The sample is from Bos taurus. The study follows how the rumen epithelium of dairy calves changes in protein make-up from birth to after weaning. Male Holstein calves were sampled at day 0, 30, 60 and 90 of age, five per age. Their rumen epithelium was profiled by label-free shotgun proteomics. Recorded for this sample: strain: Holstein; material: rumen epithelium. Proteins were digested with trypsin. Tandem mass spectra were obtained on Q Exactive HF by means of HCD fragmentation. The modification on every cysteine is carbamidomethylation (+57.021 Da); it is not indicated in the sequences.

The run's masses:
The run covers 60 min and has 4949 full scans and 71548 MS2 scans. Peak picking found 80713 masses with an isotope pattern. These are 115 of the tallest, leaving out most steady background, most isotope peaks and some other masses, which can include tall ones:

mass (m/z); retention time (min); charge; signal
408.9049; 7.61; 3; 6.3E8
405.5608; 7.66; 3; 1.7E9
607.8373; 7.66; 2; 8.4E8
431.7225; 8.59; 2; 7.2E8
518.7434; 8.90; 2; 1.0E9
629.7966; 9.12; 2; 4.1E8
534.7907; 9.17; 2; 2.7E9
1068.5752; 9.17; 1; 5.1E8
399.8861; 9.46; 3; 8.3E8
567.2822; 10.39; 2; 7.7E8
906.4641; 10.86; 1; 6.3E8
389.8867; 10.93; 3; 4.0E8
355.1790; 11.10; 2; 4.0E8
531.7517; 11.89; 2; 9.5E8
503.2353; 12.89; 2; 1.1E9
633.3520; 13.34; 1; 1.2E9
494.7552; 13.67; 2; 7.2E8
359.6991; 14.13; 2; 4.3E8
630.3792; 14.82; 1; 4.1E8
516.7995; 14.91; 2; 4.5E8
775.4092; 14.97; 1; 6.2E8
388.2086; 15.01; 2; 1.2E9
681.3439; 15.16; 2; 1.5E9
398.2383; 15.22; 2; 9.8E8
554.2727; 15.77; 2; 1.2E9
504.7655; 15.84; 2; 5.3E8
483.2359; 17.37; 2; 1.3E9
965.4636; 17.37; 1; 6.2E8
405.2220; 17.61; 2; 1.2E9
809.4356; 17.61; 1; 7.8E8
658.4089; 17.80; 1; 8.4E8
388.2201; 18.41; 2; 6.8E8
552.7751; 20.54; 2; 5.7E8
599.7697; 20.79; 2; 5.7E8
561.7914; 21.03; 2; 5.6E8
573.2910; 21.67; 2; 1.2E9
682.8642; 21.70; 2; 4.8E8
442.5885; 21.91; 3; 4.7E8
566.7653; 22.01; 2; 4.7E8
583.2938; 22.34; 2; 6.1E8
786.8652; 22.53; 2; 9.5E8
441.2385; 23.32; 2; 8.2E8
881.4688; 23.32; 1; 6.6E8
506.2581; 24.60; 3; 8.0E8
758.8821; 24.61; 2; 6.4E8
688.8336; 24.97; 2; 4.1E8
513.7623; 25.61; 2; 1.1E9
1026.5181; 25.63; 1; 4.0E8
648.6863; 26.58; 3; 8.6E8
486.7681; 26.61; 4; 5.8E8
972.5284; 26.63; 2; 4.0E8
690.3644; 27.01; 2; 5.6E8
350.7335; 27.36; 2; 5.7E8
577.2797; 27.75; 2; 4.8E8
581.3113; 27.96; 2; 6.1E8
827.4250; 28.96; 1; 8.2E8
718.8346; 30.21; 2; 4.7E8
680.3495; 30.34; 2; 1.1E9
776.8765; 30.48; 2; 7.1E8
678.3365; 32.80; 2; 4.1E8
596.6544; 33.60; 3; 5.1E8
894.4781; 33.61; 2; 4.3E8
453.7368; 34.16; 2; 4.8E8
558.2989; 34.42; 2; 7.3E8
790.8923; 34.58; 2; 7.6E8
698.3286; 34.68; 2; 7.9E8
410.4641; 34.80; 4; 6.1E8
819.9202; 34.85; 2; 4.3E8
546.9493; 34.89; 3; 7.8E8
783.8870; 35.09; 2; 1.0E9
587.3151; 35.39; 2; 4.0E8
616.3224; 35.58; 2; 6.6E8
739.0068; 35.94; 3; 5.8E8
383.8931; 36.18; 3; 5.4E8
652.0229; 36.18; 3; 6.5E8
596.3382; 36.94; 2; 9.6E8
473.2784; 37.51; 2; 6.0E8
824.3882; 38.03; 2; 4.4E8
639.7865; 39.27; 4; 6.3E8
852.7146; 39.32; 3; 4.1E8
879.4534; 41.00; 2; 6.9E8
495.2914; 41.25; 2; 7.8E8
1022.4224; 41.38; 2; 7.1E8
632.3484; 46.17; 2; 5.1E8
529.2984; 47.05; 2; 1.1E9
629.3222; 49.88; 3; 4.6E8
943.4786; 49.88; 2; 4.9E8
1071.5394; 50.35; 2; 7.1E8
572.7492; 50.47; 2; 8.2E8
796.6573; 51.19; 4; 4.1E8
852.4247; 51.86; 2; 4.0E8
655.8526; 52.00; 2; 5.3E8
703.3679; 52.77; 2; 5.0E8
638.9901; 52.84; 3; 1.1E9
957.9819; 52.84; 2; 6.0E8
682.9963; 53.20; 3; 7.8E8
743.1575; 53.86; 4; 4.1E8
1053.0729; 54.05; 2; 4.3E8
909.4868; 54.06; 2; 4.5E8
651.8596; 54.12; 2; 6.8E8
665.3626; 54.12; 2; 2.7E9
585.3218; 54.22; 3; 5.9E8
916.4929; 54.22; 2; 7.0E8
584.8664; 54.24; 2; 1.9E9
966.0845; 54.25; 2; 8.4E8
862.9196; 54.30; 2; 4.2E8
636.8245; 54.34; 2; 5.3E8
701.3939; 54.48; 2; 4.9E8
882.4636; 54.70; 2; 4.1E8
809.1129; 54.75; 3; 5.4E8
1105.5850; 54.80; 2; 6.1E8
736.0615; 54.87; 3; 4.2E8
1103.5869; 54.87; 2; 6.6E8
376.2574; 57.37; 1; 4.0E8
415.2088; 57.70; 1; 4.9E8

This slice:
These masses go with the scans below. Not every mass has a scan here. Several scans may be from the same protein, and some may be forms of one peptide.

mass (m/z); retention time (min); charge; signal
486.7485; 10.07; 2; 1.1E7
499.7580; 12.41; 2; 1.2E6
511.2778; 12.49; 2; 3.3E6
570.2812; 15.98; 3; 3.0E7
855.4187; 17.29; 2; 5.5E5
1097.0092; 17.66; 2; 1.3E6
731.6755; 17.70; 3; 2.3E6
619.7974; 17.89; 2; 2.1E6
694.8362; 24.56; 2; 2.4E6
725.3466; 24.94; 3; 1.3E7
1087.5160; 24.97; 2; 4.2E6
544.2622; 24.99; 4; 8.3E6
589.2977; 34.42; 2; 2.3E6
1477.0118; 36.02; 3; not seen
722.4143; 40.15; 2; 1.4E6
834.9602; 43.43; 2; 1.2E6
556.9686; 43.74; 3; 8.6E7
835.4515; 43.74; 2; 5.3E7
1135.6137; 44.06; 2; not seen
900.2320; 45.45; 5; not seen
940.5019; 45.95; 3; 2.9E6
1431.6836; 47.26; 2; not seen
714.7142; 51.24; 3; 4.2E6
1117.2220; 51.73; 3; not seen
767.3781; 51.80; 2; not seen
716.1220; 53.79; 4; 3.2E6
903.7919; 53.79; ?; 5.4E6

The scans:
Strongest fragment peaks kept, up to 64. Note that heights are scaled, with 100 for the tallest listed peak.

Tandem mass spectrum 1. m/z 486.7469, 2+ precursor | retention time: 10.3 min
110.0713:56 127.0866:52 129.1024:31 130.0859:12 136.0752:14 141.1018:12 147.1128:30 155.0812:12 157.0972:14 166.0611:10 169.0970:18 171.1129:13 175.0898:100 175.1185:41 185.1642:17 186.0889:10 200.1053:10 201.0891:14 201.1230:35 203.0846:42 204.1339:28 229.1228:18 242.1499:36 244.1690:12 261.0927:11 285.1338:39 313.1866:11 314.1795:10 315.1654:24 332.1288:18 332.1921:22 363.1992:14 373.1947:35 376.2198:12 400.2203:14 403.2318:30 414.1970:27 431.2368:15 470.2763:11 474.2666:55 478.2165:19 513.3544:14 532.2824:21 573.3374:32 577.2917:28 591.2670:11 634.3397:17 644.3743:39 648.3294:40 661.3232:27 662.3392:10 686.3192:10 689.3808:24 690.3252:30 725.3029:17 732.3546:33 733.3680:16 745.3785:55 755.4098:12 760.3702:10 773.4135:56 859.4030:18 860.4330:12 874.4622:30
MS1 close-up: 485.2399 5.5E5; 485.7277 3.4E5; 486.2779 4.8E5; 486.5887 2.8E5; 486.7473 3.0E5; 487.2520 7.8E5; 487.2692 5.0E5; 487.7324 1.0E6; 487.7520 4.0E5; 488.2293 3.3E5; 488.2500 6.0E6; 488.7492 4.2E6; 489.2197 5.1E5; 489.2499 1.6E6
ID: LGEQNFHK [fairly confident]
Source protein: Collagen alpha-2(VI) chain (COL6A2, A0AAA9TXG2)
Fragment annotation:
H immonium: 110.07
y1-H2O: 129.10
y1-NH3: 130.09
y1: 147.11
b2: 171.11
y3: 431.24
y7: 859.40

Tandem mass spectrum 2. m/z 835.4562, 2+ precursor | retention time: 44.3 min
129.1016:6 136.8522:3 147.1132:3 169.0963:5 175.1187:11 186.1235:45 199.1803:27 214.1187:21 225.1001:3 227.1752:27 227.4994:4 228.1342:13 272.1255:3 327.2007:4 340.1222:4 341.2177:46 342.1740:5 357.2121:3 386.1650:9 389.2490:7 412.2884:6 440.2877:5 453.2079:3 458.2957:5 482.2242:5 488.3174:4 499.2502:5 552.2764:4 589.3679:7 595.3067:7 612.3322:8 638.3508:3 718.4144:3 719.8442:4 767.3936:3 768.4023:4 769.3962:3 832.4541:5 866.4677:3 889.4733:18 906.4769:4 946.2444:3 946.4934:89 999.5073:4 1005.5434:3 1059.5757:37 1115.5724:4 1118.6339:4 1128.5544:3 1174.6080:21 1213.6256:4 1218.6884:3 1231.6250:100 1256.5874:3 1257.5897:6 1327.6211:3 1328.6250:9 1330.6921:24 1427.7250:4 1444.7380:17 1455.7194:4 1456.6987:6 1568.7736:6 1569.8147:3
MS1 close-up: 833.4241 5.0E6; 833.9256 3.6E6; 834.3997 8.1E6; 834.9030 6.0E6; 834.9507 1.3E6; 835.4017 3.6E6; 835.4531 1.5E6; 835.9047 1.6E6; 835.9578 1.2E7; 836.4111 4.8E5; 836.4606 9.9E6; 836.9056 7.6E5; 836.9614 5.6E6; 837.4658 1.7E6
ID: SHDIVLVAFGALGSQR [doubtful]; alternatively SHDIVLVAYGALGAQR [doubtful]
Source protein: NADP-dependent oxidoreductase domain-containing protein (LOC538060, A0ABI0NIP5), if the peptide is right
Fragment annotation, taking the likeliest candidate:
y1: 175.12
b2: 225.10
b3: 340.12
b4: 453.21
b5: 552.28
y9: 906.48
y10: 1005.54
y11: 1118.63

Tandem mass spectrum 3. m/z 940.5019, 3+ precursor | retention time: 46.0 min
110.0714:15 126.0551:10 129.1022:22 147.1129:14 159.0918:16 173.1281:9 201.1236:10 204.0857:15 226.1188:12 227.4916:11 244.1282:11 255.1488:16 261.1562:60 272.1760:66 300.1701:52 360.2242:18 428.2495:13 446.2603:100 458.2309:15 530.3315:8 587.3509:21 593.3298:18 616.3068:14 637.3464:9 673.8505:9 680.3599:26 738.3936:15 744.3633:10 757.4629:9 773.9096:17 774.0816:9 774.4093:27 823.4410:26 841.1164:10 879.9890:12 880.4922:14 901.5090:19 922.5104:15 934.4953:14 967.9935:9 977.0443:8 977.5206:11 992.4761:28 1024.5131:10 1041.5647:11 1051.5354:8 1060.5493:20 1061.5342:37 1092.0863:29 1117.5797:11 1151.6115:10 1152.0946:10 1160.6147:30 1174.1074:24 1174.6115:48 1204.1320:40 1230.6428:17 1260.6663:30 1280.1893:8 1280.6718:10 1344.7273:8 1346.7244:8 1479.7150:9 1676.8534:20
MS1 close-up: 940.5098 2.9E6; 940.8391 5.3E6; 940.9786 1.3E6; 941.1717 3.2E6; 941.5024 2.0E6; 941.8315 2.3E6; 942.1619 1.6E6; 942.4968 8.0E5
ID: WLLSHTEQRPQVAVICGSGLGGLVNK [confident]
Source protein: Purine nucleoside phosphorylase (PNP, P55859)
Fragment annotation:
H immonium: 110.07
y1-H2O: 129.10
y1: 147.11
W immonium: 159.09
LS-CO internal: 173.13
LS internal: 201.12
PQ internal: 226.12
y2-NH3: 244.13
y2: 261.16
a2: 272.18
b2: 300.17
y3: 360.22
y5: 530.33
y6: 587.35
b10-NH3²⁺: 616.31
b5: 637.35
b6: 738.39
y8: 757.46
b13²⁺: 773.91
b13²⁺ M+1: 774.41
b14²⁺: 823.44
b15²⁺: 879.99
b15²⁺ M+1: 880.49
y10: 901.51
parent-H2O³⁺: 934.50
y19²⁺: 977.04
y20²⁺: 1041.56
b19-H2O²⁺: 1051.54
b19²⁺: 1060.55
y11: 1061.53
y21²⁺: 1092.09
b9: 1151.61
y22-NH3²⁺: 1152.09
y22²⁺: 1160.61
b22²⁺: 1174.11
y12: 1174.61
y23²⁺: 1204.13
b23²⁺: 1230.64
y24²⁺: 1260.67
b24²⁺: 1280.19
y14: 1344.73

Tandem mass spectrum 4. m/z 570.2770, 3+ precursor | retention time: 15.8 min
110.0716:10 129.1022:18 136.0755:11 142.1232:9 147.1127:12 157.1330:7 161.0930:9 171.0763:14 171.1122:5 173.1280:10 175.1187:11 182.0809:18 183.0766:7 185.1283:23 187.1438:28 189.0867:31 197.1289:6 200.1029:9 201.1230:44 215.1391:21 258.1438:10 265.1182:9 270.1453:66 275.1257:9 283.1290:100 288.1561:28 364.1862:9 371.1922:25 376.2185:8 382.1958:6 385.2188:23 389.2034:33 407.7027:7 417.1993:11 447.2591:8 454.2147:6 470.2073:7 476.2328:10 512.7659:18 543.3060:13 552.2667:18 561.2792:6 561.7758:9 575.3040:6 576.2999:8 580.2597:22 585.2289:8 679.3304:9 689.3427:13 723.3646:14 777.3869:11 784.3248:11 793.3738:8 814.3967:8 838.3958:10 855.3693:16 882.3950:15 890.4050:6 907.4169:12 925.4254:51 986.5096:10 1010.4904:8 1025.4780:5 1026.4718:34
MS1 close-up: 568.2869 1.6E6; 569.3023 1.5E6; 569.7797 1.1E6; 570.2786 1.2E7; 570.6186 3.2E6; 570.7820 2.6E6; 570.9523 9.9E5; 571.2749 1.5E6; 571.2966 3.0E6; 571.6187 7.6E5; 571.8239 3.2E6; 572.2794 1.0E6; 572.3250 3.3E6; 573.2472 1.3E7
ID: HHAAYVNNLNVAEEK [fairly confident]
Source protein: Superoxide dismutase [Mn], mitochondrial (SOD2, P41976)
Fragment annotation:
H immonium: 110.07
y1-H2O: 129.10
Y immonium: 136.08
y1: 147.11
y2-H2O: 258.14
b2: 275.13
y5²⁺: 288.16
a4: 389.20
b4: 417.20
b8²⁺: 454.21
y4: 476.23
a5: 552.27
y5: 575.30
b5: 580.26
b6: 679.33
y6: 689.34
y14-H2O²⁺: 777.39
b7: 793.37
b8: 907.42

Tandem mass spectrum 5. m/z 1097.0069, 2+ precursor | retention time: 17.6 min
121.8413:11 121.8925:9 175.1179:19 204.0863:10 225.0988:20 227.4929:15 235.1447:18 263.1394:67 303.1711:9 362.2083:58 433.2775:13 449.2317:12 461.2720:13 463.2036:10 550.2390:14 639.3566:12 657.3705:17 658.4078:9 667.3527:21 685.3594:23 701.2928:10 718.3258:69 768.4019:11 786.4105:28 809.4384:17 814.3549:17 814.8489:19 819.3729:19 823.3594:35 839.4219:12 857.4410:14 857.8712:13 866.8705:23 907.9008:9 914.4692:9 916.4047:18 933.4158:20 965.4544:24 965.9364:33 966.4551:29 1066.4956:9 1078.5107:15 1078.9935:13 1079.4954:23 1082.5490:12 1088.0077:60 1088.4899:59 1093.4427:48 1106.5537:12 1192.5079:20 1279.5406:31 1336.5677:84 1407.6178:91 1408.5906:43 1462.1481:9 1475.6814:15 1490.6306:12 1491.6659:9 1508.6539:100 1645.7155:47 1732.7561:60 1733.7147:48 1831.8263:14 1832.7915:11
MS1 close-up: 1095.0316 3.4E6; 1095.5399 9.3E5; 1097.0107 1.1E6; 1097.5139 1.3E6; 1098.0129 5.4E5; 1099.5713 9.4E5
ID: YVVVSHTAGSVCNTPASCQR [confident]
Source protein: Peptidoglycan recognition protein 1 (PGLYRP1, Q8SPP7)
Fragment annotation:
y1: 175.12
SH internal: 225.10
a2: 235.14
b2: 263.14
y2: 303.17
b3: 362.21
a4: 433.28
b4: 461.27
y3: 463.20
y4: 550.24
a6: 657.37
b6-H2O: 667.35
b6: 685.36
y6-NH3: 701.29
y6: 718.33
b7-H2O: 768.40
b7: 786.41
y15-H2O²⁺: 814.35
y15-NH3²⁺: 814.85
y7: 819.37
y15²⁺: 823.36
b8-H2O: 839.42
b8: 857.44
y16-H2O²⁺: 857.87
y16²⁺: 866.87
y17-NH3²⁺: 907.90
b9: 914.47
y17²⁺: 916.40
y8: 933.42
y18²⁺: 965.94
b11-H2O: 1082.55
parent-H2O²⁺: 1088.01
parent-NH3²⁺: 1088.49
y9: 1093.44
y10: 1192.51
y11: 1279.54
y12: 1336.57
y13: 1407.62
b14: 1475.68
y14-H2O: 1490.63
y14: 1508.65
y15: 1645.72
y16: 1732.76
y17: 1831.83

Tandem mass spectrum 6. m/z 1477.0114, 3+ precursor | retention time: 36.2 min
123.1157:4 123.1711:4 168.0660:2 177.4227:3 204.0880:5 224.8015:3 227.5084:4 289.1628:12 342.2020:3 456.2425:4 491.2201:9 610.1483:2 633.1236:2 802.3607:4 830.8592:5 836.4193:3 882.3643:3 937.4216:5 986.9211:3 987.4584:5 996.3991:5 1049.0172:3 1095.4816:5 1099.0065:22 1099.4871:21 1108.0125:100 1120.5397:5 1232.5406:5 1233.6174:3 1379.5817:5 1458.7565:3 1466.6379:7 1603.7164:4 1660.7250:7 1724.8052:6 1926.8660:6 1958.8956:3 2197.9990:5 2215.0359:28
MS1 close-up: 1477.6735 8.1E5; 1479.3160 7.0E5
ID: unknown

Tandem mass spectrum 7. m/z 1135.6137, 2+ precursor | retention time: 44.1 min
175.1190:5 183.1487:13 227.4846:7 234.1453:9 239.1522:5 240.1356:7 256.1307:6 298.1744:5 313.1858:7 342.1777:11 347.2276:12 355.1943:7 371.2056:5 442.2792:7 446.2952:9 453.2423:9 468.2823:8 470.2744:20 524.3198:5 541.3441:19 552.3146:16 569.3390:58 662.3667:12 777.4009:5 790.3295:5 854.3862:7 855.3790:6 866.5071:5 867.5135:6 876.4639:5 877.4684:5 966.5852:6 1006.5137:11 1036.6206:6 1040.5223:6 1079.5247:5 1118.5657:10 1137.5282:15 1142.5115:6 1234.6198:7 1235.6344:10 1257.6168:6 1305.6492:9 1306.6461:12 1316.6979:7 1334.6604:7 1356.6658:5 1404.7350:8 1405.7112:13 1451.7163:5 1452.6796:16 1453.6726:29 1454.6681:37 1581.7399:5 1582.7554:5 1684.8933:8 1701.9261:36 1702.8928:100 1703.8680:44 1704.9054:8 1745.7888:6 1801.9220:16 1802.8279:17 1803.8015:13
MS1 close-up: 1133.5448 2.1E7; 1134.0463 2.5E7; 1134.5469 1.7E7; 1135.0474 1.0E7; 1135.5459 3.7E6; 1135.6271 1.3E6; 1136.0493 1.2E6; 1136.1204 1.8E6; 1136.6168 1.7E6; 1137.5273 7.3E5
ID: KQNVVPTVVAVGSDVDTDVLSK [confident]
Source protein: Collagen alpha-2(VI) chain (COL6A2, A0AAA9TXG2)
Fragment annotation:
y2: 234.15
b2-H2O: 239.15
b2-NH3: 240.14
VPT internal: 298.17
NVV internal: 313.19
QNV internal: 342.18
y3: 347.23
b3: 371.21
a4: 442.28
y4: 446.30
b4-NH3: 453.24
PTVVA internal: 468.28
b4: 470.27
a5: 541.34
b5-NH3: 552.31
b5: 569.34
y6: 662.37
y7: 777.40
b8: 866.51
y8: 876.46
y8 M+1: 877.47
b10: 1036.62
y12: 1234.62
y13: 1305.65
y13 M+1: 1306.65
y14: 1404.74
y17-NH3: 1684.89

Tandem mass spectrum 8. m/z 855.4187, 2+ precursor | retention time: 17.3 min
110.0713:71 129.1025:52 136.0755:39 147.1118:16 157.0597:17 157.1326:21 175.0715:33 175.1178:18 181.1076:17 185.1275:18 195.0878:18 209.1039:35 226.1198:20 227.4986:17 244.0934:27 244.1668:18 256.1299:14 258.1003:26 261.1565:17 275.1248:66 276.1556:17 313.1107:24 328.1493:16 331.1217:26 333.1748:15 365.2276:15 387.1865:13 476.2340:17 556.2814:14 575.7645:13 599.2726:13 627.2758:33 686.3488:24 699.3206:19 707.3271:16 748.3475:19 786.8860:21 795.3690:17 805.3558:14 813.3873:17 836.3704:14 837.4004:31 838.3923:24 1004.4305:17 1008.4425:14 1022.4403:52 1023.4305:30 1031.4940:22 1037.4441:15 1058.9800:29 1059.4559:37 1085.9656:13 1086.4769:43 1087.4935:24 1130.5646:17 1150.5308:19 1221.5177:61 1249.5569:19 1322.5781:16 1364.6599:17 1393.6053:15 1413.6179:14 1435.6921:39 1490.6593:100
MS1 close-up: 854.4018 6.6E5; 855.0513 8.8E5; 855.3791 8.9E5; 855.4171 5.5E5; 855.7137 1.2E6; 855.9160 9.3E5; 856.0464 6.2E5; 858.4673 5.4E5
ID: HHAAYVN(deam)NLNVAEEK [tentative]; alternatively HHAAYVNN(deam)LNVAEEK [doubtful]; alternatively HHAAYVNNLN(deam)VAEEK [doubtful]
Source protein: Superoxide dismutase [Mn], mitochondrial (SOD2, P41976)
Fragment annotation, taking the likeliest candidate:
H immonium: 110.07
y1-H2O: 129.10
Y immonium: 136.08
y1: 147.11
b2: 275.12
y2: 276.16
b3-H2O: 328.15
y3-H2O: 387.19
y4: 476.23
y14²⁺: 786.89
y9: 1031.49
y10: 1130.56
y12: 1364.66
y13: 1435.69

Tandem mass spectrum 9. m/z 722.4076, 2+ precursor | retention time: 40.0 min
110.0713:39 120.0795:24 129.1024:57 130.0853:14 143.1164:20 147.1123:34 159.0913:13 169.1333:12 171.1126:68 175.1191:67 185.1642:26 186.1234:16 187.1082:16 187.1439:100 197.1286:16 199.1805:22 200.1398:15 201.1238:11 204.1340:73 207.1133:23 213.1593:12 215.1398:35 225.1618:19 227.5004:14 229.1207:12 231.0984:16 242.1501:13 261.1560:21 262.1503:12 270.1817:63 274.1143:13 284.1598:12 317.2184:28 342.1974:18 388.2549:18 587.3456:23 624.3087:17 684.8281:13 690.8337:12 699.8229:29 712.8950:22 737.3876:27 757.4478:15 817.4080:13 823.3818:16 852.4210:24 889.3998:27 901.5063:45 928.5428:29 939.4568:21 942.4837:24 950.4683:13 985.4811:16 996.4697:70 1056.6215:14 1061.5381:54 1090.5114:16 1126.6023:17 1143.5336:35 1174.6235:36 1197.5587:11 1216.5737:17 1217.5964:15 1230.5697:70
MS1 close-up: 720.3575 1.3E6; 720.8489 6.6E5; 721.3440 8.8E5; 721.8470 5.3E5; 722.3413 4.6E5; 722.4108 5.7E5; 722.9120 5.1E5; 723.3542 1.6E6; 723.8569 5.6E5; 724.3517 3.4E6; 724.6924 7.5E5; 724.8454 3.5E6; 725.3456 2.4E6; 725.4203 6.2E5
Relative to scan 3, the neutral mass is about 1375.68 Da lighter. The peaks in common include scan 3's y1, y2, y6, y8, y10, y11 and y12.
ID: VAVICGSGLGGLVNK [confident]
Source protein: Purine nucleoside phosphorylase (PNP, P55859)
Fragment annotation:
y1-H2O: 129.10
y1-NH3: 130.09
a2: 143.12
y1: 147.11
b2: 171.11
y2: 261.16
b3: 270.18
y6: 587.35
y8: 757.45
y10: 901.51
y11: 1061.54
y12: 1174.62

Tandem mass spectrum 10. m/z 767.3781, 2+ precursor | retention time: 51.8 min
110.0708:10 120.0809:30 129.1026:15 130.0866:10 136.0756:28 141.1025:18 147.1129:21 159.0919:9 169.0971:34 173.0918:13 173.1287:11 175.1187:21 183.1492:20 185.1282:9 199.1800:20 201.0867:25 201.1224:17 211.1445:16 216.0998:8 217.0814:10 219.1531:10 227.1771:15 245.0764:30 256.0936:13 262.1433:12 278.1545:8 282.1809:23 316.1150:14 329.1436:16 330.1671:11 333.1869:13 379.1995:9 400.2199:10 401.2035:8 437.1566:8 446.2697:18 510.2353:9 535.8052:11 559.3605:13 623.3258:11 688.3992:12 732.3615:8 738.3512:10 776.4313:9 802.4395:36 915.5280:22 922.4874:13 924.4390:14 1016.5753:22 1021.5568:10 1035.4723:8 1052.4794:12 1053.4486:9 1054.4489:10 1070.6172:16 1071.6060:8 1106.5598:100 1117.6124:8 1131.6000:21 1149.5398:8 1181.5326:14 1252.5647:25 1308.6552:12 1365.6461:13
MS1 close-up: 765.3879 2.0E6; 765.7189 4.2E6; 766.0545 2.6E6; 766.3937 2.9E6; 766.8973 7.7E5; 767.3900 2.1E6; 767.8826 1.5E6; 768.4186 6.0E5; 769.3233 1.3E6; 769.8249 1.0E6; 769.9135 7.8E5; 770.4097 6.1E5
ID: APLAEQWDLMTMK [confident]
Source protein: Amine oxidase [flavin-containing] B (MAOB, P56560)
Fragment annotation:
y1-H2O: 129.10
y1-NH3: 130.09
a2: 141.10
y1: 147.11
W immonium: 159.09
b2: 169.10
y2: 278.15
b3: 282.18
AEQ internal: 329.14
y3: 379.20
y4: 510.24
y5: 623.33
y6: 738.35
y7: 924.44
y8-NH3: 1035.47
y8: 1052.48
y9: 1181.53
y10: 1252.56
y11: 1365.65

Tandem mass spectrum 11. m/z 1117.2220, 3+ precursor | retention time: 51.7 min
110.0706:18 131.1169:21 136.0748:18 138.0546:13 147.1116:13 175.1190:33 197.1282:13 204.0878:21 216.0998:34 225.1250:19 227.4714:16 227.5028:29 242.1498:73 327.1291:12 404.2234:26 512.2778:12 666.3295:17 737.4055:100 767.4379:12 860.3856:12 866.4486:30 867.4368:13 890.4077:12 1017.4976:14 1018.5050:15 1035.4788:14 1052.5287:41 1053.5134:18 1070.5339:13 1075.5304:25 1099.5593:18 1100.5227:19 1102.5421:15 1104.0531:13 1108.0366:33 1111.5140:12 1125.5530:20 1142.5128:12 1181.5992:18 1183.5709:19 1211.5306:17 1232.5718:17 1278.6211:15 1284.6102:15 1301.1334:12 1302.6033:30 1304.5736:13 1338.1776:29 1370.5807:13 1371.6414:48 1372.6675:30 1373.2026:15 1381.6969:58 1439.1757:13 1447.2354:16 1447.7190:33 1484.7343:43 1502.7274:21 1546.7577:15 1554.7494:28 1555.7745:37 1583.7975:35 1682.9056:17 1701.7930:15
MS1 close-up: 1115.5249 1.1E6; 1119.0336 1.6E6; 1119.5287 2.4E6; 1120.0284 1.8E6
ID: LQSQMSGQQLVDQSHVVLSTMWEPHVTQR [confident]
Source protein: Bifunctional coenzyme A synthase (COASY, E1BEL9)
Fragment annotation:
H immonium: 110.07
y1: 175.12
QS internal: 216.10
b2-NH3: 225.13
b2: 242.15
y3: 404.22
y6: 737.41
b8: 860.39
y7: 866.45
y8: 1052.53
y18²⁺: 1075.53
y20²⁺: 1181.60
y9: 1183.57
y10: 1284.61
y22-NH3²⁺: 1301.13
y23²⁺: 1338.18
y11: 1371.64
y24-H2O²⁺: 1372.67
y24²⁺: 1381.70
y12: 1484.73
y26-NH3²⁺: 1502.73
y27²⁺: 1554.75
y13: 1583.80

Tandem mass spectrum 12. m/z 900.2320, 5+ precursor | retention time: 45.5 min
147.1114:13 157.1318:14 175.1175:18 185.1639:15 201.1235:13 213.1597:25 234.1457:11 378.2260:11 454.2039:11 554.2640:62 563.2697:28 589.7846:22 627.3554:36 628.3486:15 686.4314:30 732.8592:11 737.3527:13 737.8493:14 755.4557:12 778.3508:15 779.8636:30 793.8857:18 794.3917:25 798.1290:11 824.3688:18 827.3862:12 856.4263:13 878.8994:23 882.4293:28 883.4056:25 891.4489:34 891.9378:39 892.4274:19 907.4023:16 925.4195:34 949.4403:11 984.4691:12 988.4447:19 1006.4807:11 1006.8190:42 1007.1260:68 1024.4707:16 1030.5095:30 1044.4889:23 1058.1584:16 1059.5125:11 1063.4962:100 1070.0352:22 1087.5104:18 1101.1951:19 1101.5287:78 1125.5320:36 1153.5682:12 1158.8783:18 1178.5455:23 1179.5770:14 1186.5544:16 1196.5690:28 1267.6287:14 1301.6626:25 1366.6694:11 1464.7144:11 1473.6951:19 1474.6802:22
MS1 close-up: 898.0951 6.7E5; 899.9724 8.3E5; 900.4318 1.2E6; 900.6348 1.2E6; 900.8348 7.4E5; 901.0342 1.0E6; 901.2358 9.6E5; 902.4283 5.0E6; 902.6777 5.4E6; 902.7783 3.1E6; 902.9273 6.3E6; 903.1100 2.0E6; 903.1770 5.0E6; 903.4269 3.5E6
ID: ALCNHEVTVTAIGIGDMFHEKHESENLYSIACDKPQQVR [fairly confident]
Source protein: Collagen alpha-2(VI) chain (COL6A2, A0AAA9TXG2)
Fragment annotation:
a2: 157.13
y1: 175.12
VT internal: 201.12
y6²⁺: 378.23
b8-H2O²⁺: 454.20
b10-H2O²⁺: 554.26
b10²⁺: 563.27
b11-H2O²⁺: 589.78
y5: 627.36
y12²⁺: 732.86
y6: 755.46
b7: 824.37
b17-NH3²⁺: 883.41
b17²⁺: 891.94
b8-H2O: 907.40
b8: 925.42
y23³⁺: 949.44
b9-H2O: 1006.48
b9: 1024.47
y8: 1030.51
y26³⁺: 1044.49
y27³⁺: 1063.50
y18²⁺: 1087.51
y28³⁺: 1101.20
y9: 1101.53
b10: 1125.53
b21-H2O²⁺: 1153.57
b11-H2O: 1178.55
b11: 1196.57
y11: 1301.66
b13: 1366.67
y12: 1464.71

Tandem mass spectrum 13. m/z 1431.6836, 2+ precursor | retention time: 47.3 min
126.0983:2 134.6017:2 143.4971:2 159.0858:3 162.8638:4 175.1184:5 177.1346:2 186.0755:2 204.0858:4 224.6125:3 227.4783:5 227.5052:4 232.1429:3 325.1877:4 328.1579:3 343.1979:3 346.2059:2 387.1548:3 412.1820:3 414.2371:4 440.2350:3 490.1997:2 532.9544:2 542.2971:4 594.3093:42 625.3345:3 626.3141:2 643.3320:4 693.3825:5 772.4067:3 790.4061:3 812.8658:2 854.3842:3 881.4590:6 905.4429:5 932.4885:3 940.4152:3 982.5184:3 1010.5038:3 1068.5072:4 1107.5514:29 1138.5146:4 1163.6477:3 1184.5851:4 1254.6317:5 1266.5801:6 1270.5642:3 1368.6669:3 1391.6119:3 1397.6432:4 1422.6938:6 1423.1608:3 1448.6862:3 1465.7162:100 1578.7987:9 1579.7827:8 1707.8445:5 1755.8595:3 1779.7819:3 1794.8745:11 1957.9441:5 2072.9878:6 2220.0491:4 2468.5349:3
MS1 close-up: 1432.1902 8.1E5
ID: LTQAQTFDYSEIPNFPESTVPGHAGR [confident]
Source protein: Purine nucleoside phosphorylase (PNP, P55859)
Fragment annotation:
y1: 175.12
y2: 232.14
b3-H2O: 325.19
b3: 343.20
b4: 414.24
y4: 440.24
b5: 542.30
y6: 594.31
b6-H2O: 625.33
b6-NH3: 626.31
b6: 643.33
y7: 693.38
b7-H2O: 772.41
b7: 790.41
y9: 881.46
b8: 905.44
y10: 1010.50
b9: 1068.51
y11: 1107.55
b10-NH3: 1138.51
y12: 1254.63
b11-H2O: 1266.58
y13: 1368.67
b12: 1397.64
parent-H2O²⁺: 1422.69
parent-NH3²⁺: 1423.16
y14-NH3: 1448.69
y14: 1465.72
y15: 1578.80
y16: 1707.84
y17: 1794.87
y18: 1957.94
y19: 2072.99
y20: 2220.05

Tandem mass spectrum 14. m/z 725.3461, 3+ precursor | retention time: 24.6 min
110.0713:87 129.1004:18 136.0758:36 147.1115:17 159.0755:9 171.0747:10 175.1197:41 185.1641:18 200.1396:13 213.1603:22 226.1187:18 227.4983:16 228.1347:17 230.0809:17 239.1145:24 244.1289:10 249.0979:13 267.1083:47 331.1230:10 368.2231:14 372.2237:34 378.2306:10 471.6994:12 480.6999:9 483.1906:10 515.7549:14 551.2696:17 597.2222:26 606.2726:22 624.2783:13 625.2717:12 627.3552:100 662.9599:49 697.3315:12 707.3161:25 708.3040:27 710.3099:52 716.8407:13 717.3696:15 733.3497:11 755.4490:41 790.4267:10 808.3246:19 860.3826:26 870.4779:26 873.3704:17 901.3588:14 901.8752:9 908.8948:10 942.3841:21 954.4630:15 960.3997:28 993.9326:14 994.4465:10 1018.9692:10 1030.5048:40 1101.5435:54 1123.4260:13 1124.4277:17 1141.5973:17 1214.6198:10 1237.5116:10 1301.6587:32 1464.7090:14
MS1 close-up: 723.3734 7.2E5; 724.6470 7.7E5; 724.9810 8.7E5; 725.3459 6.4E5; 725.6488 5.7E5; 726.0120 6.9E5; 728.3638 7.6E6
Against scan 12, the neutral mass is about 2323.11 Da lighter. Recurring here: scan 12's y1, y5, y6, y6²⁺, y8, y9, y11 and y12.
ID: HESENLYSIACDKPQQVR [confident]
Source protein: Collagen alpha-2(VI) chain (COL6A2, A0AAA9TXG2)
Fragment annotation:
H immonium: 110.07
Y immonium: 136.08
y1: 175.12
NL-CO internal: 200.14
PQ internal: 226.12
NL internal: 228.13
a2: 239.11
DK internal: 244.13
b2-H2O: 249.10
b2: 267.11
SEN internal: 331.12
y6²⁺: 378.23
b8-H2O²⁺: 471.70
b8²⁺: 480.70
b4: 483.19
y8²⁺: 515.75
y9²⁺: 551.27
b5: 597.22
y5: 627.36
b6: 710.31
y6: 755.45
y7: 870.48
b7: 873.37
b8-H2O: 942.38
y16²⁺: 954.46
b8: 960.40
y17²⁺: 1018.97
y8: 1030.50
y9: 1101.54
y10: 1214.62
y11: 1301.66
y12: 1464.71

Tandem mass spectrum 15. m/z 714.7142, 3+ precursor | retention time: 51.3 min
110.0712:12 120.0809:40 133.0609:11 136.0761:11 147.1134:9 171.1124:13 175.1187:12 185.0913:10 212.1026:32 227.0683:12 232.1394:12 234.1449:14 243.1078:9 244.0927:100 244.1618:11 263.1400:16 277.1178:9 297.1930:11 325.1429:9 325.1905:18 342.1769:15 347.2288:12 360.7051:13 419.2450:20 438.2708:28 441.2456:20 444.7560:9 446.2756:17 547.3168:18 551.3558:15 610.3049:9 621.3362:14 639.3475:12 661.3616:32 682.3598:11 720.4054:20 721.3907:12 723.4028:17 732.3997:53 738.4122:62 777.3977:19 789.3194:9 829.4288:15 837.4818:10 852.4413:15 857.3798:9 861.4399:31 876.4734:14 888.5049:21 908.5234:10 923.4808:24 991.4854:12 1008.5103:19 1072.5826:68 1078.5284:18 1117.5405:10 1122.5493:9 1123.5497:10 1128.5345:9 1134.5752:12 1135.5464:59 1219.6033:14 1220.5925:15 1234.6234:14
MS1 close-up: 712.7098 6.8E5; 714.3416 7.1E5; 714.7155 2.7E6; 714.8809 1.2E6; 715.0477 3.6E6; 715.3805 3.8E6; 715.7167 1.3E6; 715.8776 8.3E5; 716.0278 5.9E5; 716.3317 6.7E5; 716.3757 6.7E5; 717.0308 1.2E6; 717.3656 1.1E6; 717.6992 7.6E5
Compared with scan 7, the neutral mass is about 128.09 Da lighter. The peaks in common include that scan's y2, y3, y7, y8 and y12. Moved by the same mass: that scan's b3 to 243.11 (b2 here), b4 to 342.18 (b3 here), b5 to 441.25 (b4 here), b8 to 738.41 (b7 here), b10 to 908.52 (b9 here).
ID: QNVVPTVVAVGSDVDTDVLSK [confident]
Source protein: Collagen alpha-2(VI) chain (COL6A2, A0AAA9TXG2)
Fragment annotation:
y1: 147.11
y2: 234.14
b2: 243.11
b3: 342.18
y3: 347.23
b4: 441.25
b6-H2O: 621.34
b6: 639.35
b7-H2O: 720.41
b7-NH3: 721.39
b7: 738.41
y7: 777.40
b8: 837.48
y8: 876.47
b9: 908.52
y9: 991.49
y10: 1078.53
y11-H2O: 1117.54
y11: 1135.55
y12: 1234.62

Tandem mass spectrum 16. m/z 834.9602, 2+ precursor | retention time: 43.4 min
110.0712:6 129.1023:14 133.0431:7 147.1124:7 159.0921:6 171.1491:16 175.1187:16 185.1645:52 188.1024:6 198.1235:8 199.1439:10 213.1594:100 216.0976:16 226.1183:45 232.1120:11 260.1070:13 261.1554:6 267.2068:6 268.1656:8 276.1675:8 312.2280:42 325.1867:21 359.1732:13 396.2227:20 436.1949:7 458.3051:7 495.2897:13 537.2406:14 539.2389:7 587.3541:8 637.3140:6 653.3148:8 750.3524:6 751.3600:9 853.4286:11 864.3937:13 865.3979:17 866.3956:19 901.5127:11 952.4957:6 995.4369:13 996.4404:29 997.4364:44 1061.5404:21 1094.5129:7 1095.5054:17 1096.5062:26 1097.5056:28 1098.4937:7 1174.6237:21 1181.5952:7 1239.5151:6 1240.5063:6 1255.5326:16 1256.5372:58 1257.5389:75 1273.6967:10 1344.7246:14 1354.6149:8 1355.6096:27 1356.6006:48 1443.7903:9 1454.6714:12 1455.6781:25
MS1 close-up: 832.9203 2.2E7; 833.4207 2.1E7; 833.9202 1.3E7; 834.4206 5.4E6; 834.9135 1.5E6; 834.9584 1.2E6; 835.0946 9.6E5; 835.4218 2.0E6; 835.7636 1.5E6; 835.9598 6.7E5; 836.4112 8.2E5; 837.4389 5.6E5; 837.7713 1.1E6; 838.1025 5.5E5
Relative to scan 9, the neutral mass is about 225.11 Da heavier. The peaks in common include that scan's y1, y2, y6, y10, y11 and y12. Moved by the same mass: that scan's b2 to 396.22 (b4 here), b3 to 495.29 (b5 here).
ID: PQVAVICGSGLGGLVNK [confident]
Source protein: Purine nucleoside phosphorylase (PNP, P55859)
Fragment annotation:
y1-H2O: 129.10
C(cam) immonium: 133.04
y1: 147.11
a2: 198.12
b2: 226.12
y2: 261.16
b3: 325.19
b4: 396.22
b5: 495.29
y6: 587.35
y10: 901.51
y11: 1061.54
y12: 1174.62
y13: 1273.70
y14: 1344.72
y15: 1443.79

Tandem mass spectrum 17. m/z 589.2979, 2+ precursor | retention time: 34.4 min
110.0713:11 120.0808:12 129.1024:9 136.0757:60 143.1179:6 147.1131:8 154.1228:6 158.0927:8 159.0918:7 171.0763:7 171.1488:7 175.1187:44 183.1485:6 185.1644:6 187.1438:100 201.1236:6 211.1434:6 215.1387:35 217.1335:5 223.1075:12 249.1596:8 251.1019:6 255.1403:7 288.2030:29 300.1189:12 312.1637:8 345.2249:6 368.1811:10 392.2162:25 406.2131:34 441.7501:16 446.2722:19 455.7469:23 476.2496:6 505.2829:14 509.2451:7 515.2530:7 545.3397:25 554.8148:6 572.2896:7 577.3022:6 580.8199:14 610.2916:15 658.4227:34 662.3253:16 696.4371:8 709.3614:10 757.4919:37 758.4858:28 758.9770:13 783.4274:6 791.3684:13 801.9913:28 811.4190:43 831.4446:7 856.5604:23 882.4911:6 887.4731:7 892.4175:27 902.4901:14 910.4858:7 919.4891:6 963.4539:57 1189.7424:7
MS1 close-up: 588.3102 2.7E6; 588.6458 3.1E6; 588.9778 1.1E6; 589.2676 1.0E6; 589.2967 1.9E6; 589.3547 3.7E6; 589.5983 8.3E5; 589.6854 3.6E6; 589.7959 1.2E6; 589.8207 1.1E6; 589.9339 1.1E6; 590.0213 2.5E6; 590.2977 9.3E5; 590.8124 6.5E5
ID: TLATEMQDLR [confident]
Source protein: Cell cycle and apoptosis regulator 2 (CCAR2, A0AAA9T525)
Fragment annotation:
y1-NH3: 158.09
y1: 175.12
a2: 187.14
b2: 215.14
y2: 288.20
y5: 662.33
y6: 791.37
y7: 892.42
y8: 963.45
Likely also present: YSGLRPHVVVLVATVR [z=3] - b2 251.10, y4 446.27, y5 545.34, y6 658.42, y7 757.49, b7 811.42, y8 856.56, b8 910.49, y11 1189.74

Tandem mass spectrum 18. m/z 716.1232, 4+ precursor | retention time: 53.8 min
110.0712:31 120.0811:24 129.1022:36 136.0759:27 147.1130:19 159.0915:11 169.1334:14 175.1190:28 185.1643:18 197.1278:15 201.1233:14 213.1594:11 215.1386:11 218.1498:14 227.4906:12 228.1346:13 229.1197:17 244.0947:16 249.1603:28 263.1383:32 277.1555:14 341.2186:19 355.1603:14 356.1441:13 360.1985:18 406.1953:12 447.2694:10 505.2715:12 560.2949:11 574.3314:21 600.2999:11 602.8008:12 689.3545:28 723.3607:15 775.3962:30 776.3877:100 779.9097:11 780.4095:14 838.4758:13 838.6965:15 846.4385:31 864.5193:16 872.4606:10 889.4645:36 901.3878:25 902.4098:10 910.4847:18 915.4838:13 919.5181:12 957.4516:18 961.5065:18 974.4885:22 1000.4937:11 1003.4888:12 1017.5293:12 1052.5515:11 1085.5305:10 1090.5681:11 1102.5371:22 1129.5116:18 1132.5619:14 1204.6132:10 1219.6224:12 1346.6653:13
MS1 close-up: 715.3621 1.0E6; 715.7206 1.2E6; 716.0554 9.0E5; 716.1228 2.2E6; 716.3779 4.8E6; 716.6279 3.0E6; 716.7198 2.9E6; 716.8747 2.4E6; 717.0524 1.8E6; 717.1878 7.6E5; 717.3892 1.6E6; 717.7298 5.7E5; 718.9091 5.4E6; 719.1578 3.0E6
ID: PVIHIDQTGENVLVETLNHELYEAK [fairly confident]
Source protein: Amine oxidase [flavin-containing] B (MAOB, P56560)
Fragment annotation:
H immonium: 110.07
y1-H2O: 129.10
Y immonium: 136.08
y1: 147.11
a2: 169.13
b2: 197.13
y2-NH3: 201.12
y2: 218.15
ELY internal: 406.20
b4: 447.27
y10-H2O²⁺: 600.30
b11²⁺: 602.80
y12²⁺: 723.36
y13²⁺: 779.91
y13²⁺ M+1: 780.41
b9: 961.51
y8: 1003.49
y19-NH3²⁺: 1085.53
b10: 1090.57
b11: 1204.61
y11: 1346.67

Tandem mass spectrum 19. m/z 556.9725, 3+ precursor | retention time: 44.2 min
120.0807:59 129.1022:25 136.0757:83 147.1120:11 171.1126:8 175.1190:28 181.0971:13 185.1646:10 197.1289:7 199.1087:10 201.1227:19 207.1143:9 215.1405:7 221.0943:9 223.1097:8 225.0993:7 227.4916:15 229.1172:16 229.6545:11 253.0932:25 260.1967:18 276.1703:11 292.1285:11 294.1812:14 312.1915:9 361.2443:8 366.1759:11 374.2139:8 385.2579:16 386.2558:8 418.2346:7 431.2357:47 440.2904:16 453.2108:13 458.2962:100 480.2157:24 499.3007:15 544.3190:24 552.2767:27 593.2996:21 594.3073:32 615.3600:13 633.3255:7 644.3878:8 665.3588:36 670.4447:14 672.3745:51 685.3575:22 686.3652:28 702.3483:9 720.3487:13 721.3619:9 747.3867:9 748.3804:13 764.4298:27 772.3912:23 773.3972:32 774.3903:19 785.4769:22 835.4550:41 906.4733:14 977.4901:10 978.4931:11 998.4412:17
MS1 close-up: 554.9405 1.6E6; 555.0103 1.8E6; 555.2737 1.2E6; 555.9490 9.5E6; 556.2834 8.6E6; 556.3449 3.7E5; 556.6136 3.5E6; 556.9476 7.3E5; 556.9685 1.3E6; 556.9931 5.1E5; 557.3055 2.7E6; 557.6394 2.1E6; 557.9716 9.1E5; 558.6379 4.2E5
ID: SHNIVLVAYGALGAQR [fairly confident]
Source protein: Aldo-keto reductase family 1 member C3-like (LOC527068, Q3ZCA6)
Fragment annotation:
Y immonium: 136.08
y1: 175.12
b2: 225.10
AYG internal: 292.13
y3: 374.21
y4: 431.24
y5: 544.32
y6: 615.36
y7: 672.37
y8: 835.46
y9: 906.47
Likely also present: FKVEESYDLVPTLK [z=3] - y1 147.11, y2 260.20, b2 276.17, y3 361.24, y4 458.30, b5 633.33, y6 670.44, y7 785.48, b8 998.44

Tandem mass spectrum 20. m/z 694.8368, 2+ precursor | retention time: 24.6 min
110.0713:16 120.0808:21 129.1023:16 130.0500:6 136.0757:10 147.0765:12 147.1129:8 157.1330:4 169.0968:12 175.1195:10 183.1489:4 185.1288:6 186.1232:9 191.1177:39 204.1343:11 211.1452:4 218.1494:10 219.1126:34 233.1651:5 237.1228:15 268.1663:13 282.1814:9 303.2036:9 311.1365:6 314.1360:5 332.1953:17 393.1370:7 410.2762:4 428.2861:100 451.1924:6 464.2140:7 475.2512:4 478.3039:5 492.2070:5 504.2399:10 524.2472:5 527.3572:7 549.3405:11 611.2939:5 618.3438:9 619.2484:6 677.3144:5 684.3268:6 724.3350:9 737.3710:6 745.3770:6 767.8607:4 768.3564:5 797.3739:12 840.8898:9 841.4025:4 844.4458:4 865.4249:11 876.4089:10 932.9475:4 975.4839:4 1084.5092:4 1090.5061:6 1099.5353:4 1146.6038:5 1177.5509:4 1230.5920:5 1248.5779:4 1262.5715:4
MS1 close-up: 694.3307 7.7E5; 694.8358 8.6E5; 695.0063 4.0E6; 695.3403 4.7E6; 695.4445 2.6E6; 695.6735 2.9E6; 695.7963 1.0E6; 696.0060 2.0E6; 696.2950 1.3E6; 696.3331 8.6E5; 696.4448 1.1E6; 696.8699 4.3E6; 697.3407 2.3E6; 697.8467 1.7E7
ID: (pyro)-QAQNVQYYHVR [fairly confident]
Source protein: Peptidoglycan recognition protein 1 (PGLYRP1, Q8SPP7)
Fragment annotation:
H immonium: 110.07
Y immonium: 136.08
y1: 175.12
b3: 311.14
b5: 524.25
y5: 737.37
y6: 865.42

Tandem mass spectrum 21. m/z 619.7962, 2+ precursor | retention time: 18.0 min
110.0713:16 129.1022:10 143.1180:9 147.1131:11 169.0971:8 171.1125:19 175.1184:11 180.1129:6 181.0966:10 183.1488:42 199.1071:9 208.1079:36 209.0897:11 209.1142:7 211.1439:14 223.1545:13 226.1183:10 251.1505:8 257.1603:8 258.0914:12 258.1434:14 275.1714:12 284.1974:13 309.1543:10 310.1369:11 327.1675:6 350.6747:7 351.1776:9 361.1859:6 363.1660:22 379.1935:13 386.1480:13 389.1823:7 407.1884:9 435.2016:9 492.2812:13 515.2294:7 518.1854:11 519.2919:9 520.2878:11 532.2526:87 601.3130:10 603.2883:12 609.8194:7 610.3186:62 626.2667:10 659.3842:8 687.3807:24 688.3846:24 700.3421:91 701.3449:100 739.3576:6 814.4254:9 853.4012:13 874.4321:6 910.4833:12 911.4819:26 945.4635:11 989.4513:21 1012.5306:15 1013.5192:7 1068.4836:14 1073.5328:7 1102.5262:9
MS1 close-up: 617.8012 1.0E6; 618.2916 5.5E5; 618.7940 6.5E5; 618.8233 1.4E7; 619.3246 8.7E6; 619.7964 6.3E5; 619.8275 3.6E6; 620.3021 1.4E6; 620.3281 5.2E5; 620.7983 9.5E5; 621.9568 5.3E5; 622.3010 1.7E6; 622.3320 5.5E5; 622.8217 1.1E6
ID: AVSQNICQYR [fairly confident]
Source protein: Cell cycle and apoptosis regulator 2 (CCAR2, A0AAA9T525)
Fragment annotation:
a2: 143.12
b2: 171.11
y1: 175.12
b3: 258.14
y4: 626.27
y5: 739.36
y6: 853.40
y8: 1068.48
Likely also present: QPTPLPAPCQK [z=2] - y1 147.11, b2 226.12, y2 275.17, b3 327.17, y3 435.20, y4 532.25, y5 603.29, y6 700.34, y8 910.48

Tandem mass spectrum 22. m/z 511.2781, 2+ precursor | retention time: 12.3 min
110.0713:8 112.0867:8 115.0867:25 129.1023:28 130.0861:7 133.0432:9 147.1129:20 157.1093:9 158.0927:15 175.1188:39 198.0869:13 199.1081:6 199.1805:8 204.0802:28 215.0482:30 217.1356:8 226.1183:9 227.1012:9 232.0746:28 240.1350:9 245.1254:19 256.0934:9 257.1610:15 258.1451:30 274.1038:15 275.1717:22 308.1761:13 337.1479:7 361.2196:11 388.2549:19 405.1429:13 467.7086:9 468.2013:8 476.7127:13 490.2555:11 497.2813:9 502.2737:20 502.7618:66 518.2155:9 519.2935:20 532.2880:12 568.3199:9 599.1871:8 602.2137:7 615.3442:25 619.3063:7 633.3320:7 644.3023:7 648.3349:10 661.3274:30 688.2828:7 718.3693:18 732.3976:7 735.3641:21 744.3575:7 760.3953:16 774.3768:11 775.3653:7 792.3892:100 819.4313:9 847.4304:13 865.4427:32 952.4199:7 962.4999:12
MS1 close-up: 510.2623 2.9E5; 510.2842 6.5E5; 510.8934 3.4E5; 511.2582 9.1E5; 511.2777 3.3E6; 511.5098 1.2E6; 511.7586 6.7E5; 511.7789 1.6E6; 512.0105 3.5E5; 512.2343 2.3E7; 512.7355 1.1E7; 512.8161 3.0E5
ID: RFVEEVSR [confident]
Source protein: Collagen alpha-2(VI) chain (COL6A2, A0AAA9TXG2)
Fragment annotation:
R-NH3 immonium: 112.09
y1-H2O: 157.11
y1-NH3: 158.09
y1: 175.12
y2-NH3: 245.13
y3: 361.22
y4: 490.26
parent-H2O²⁺: 502.27
parent-NH3²⁺: 502.76
b4: 532.29
y5: 619.31
a5: 633.33
b5-NH3: 644.30
b5: 661.33
y6: 718.37
b6: 760.40
a7: 819.43
b7: 847.43
y7: 865.44
Likely also present: ACGSEMLQK [z=2] - y1 147.11, b2 232.07, y2 275.17, y3 388.25, y4 519.29, y5 648.33, y7 792.39, y8 952.42

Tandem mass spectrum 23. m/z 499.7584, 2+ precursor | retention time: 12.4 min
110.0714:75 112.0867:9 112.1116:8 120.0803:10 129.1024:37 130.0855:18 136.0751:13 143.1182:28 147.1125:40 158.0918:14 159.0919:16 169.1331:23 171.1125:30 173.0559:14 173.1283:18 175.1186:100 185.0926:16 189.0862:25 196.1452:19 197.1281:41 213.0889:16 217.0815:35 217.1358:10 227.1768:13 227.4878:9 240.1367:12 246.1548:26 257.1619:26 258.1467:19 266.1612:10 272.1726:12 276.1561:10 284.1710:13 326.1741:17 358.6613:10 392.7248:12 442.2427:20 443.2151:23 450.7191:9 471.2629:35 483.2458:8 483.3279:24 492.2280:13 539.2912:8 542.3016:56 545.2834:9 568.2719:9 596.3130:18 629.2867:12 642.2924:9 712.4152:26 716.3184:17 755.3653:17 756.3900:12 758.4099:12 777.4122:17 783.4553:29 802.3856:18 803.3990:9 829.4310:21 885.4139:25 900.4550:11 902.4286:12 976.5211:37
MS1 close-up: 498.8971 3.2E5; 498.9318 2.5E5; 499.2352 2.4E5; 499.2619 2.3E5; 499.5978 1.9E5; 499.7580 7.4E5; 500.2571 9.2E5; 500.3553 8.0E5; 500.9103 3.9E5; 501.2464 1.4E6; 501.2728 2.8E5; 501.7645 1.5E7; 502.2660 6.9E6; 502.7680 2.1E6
ID: unassigned

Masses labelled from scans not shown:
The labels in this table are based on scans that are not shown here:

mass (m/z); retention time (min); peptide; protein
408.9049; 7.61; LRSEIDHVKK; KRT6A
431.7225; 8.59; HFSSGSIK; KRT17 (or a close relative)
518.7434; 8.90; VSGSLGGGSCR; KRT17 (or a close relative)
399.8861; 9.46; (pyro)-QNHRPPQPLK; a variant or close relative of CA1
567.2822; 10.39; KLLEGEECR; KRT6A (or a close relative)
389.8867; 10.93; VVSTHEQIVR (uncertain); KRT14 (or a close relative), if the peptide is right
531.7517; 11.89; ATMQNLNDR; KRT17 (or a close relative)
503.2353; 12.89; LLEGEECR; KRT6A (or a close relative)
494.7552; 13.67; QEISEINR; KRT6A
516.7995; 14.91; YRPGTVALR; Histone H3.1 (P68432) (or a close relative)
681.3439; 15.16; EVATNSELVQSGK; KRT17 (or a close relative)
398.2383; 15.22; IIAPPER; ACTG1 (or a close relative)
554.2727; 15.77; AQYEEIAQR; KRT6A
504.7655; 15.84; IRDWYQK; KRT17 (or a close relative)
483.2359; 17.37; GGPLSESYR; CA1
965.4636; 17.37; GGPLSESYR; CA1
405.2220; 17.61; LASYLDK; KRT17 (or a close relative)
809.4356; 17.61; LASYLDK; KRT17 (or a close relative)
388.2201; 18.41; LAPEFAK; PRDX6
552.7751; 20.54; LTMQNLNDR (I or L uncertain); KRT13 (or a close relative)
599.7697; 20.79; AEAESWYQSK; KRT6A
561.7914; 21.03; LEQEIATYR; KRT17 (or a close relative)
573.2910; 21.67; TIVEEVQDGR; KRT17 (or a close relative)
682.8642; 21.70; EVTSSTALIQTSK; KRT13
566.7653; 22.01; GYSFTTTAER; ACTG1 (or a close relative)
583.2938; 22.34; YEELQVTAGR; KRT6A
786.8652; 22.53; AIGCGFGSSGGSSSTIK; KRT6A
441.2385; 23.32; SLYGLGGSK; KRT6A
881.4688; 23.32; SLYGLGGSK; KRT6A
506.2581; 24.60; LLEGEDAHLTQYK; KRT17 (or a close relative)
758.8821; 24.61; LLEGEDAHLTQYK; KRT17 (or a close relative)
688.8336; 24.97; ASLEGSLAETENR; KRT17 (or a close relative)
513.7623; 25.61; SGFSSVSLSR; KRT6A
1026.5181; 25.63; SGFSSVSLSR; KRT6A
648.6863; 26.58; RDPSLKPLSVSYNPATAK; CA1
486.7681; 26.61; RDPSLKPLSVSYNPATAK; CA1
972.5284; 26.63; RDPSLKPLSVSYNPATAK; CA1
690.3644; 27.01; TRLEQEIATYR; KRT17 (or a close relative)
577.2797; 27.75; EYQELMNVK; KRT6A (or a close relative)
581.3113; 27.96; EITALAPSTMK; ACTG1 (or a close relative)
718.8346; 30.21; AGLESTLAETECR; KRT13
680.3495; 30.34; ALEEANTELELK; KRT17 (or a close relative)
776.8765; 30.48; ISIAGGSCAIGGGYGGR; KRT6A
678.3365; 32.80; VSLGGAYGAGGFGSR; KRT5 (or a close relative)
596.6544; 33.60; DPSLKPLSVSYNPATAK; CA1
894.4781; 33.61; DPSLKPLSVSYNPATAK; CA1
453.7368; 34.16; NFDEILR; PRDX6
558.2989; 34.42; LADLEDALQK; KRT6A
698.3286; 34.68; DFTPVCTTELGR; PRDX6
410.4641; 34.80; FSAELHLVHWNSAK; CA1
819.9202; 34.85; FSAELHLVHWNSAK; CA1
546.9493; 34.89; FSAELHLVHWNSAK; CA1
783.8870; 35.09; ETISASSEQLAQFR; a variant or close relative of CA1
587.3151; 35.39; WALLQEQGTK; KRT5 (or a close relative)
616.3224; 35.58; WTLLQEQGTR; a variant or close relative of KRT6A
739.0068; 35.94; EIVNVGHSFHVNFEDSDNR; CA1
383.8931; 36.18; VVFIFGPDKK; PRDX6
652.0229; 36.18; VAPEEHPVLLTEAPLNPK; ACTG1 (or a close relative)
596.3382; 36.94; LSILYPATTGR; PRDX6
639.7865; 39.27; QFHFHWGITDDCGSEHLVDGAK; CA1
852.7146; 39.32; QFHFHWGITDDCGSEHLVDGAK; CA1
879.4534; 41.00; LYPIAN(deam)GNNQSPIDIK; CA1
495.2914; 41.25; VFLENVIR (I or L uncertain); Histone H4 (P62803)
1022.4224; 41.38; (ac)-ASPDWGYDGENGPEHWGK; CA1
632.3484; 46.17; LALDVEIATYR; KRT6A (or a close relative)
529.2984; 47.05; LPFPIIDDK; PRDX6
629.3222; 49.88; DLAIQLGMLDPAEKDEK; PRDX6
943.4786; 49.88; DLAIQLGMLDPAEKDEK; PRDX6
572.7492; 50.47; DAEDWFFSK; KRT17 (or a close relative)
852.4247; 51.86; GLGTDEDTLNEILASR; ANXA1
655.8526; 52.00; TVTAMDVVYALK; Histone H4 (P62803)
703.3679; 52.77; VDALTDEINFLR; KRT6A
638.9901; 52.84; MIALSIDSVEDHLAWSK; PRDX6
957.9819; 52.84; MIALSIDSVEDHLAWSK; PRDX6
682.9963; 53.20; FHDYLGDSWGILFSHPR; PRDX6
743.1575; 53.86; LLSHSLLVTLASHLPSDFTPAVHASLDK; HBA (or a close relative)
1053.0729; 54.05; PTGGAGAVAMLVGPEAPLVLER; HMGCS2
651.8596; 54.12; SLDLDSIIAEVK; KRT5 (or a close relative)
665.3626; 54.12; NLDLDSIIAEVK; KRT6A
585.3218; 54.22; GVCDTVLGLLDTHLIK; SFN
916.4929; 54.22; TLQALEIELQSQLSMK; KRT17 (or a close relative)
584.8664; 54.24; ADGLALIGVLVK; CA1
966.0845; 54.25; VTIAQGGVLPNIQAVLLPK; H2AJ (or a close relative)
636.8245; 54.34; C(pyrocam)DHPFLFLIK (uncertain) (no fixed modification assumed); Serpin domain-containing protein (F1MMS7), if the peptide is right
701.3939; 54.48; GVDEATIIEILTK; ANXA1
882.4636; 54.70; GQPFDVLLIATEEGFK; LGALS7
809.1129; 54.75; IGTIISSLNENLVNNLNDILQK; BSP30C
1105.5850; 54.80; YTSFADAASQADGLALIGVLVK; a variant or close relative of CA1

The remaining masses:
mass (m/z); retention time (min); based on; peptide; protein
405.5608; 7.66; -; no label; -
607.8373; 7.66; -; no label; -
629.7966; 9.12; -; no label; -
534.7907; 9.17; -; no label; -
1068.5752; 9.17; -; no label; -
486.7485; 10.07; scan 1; LGEQNFHK; COL6A2
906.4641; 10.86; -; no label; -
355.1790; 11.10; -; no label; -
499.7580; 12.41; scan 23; no label; -
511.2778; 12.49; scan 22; RFVEEVSR; COL6A2
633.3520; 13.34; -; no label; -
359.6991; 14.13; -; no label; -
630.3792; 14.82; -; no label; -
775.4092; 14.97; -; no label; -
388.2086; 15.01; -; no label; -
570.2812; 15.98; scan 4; HHAAYVNNLNVAEEK; SOD2
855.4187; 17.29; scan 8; HHAAYVN(deam)NLNVAEEK (site uncertain); SOD2
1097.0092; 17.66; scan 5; YVVVSHTAGSVCNTPASCQR; PGLYRP1
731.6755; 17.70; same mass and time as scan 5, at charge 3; YVVVSHTAGSVCNTPASCQR; PGLYRP1
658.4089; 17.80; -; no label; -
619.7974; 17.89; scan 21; AVSQNICQYR; CCAR2
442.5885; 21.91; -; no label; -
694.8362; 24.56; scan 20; (pyro)-QAQNVQYYHVR; PGLYRP1
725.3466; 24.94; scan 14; HESENLYSIACDKPQQVR; COL6A2
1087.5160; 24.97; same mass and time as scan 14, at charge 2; HESENLYSIACDKPQQVR; COL6A2
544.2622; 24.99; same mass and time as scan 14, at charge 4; HESENLYSIACDKPQQVR; COL6A2
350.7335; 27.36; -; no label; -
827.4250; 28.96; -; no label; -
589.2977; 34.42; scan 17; TLATEMQDLR; CCAR2
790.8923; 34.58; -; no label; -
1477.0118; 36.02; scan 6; no label; -
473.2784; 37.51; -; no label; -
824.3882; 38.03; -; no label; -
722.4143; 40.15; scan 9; VAVICGSGLGGLVNK; PNP
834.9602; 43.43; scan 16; PQVAVICGSGLGGLVNK; PNP
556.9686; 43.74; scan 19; SHNIVLVAYGALGAQR; Aldo-keto reductase family 1 member C3-like (Q3ZCA6)
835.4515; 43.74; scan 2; SHDIVLVAFGALGSQR (only a guess); NADP-dependent oxidoreductase domain-containing protein (A0ABI0NIP5), if the peptide is right
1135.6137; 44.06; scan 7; KQNVVPTVVAVGSDVDTDVLSK; COL6A2
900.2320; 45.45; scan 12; ALCNHEVTVTAIGIGDMFHEKHESENLYSIACDKPQQVR; COL6A2
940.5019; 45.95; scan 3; WLLSHTEQRPQVAVICGSGLGGLVNK; PNP
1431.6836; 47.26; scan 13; LTQAQTFDYSEIPNFPESTVPGHAGR; PNP
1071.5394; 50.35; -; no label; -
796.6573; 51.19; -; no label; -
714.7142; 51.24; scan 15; QNVVPTVVAVGSDVDTDVLSK; COL6A2
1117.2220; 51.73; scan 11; LQSQMSGQQLVDQSHVVLSTMWEPHVTQR; COASY
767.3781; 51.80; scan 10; APLAEQWDLMTMK; MAOB
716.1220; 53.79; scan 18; PVIHIDQTGENVLVETLNHELYEAK; MAOB
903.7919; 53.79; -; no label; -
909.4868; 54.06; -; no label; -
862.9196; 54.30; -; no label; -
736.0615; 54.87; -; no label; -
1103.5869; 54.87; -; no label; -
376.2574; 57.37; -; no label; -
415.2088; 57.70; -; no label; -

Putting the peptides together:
- Scans 1, 7, 12, 14, 15 and 22: 6 peptides of Collagen alpha-2(VI) chain (COL6A2, A0AAA9TXG2). These scans cover residues 754-792, 852-859, 862-869 and 974-995 of its 1027 residues.
- Scans 3, 9, 13 and 16: 4 peptides of Purine nucleoside phosphorylase (PNP, P55859). These scans cover residues 16-67 of its 289 residues.
- Scans 5 and 20: 2 peptides of Peptidoglycan recognition protein 1 (PGLYRP1, Q8SPP7). These scans cover residues 50-80 of its 190 residues.
- Scans 10 and 18: 2 peptides of Amine oxidase [flavin-containing] B (MAOB, P56560). These scans cover residues 137-149 and 234-258 of its 520 residues.
- Scans 17 and 21: 2 peptides of Cell cycle and apoptosis regulator 2 (CCAR2, A0AAA9T525). These scans cover residues 740-749 and 879-888 of its 946 residues.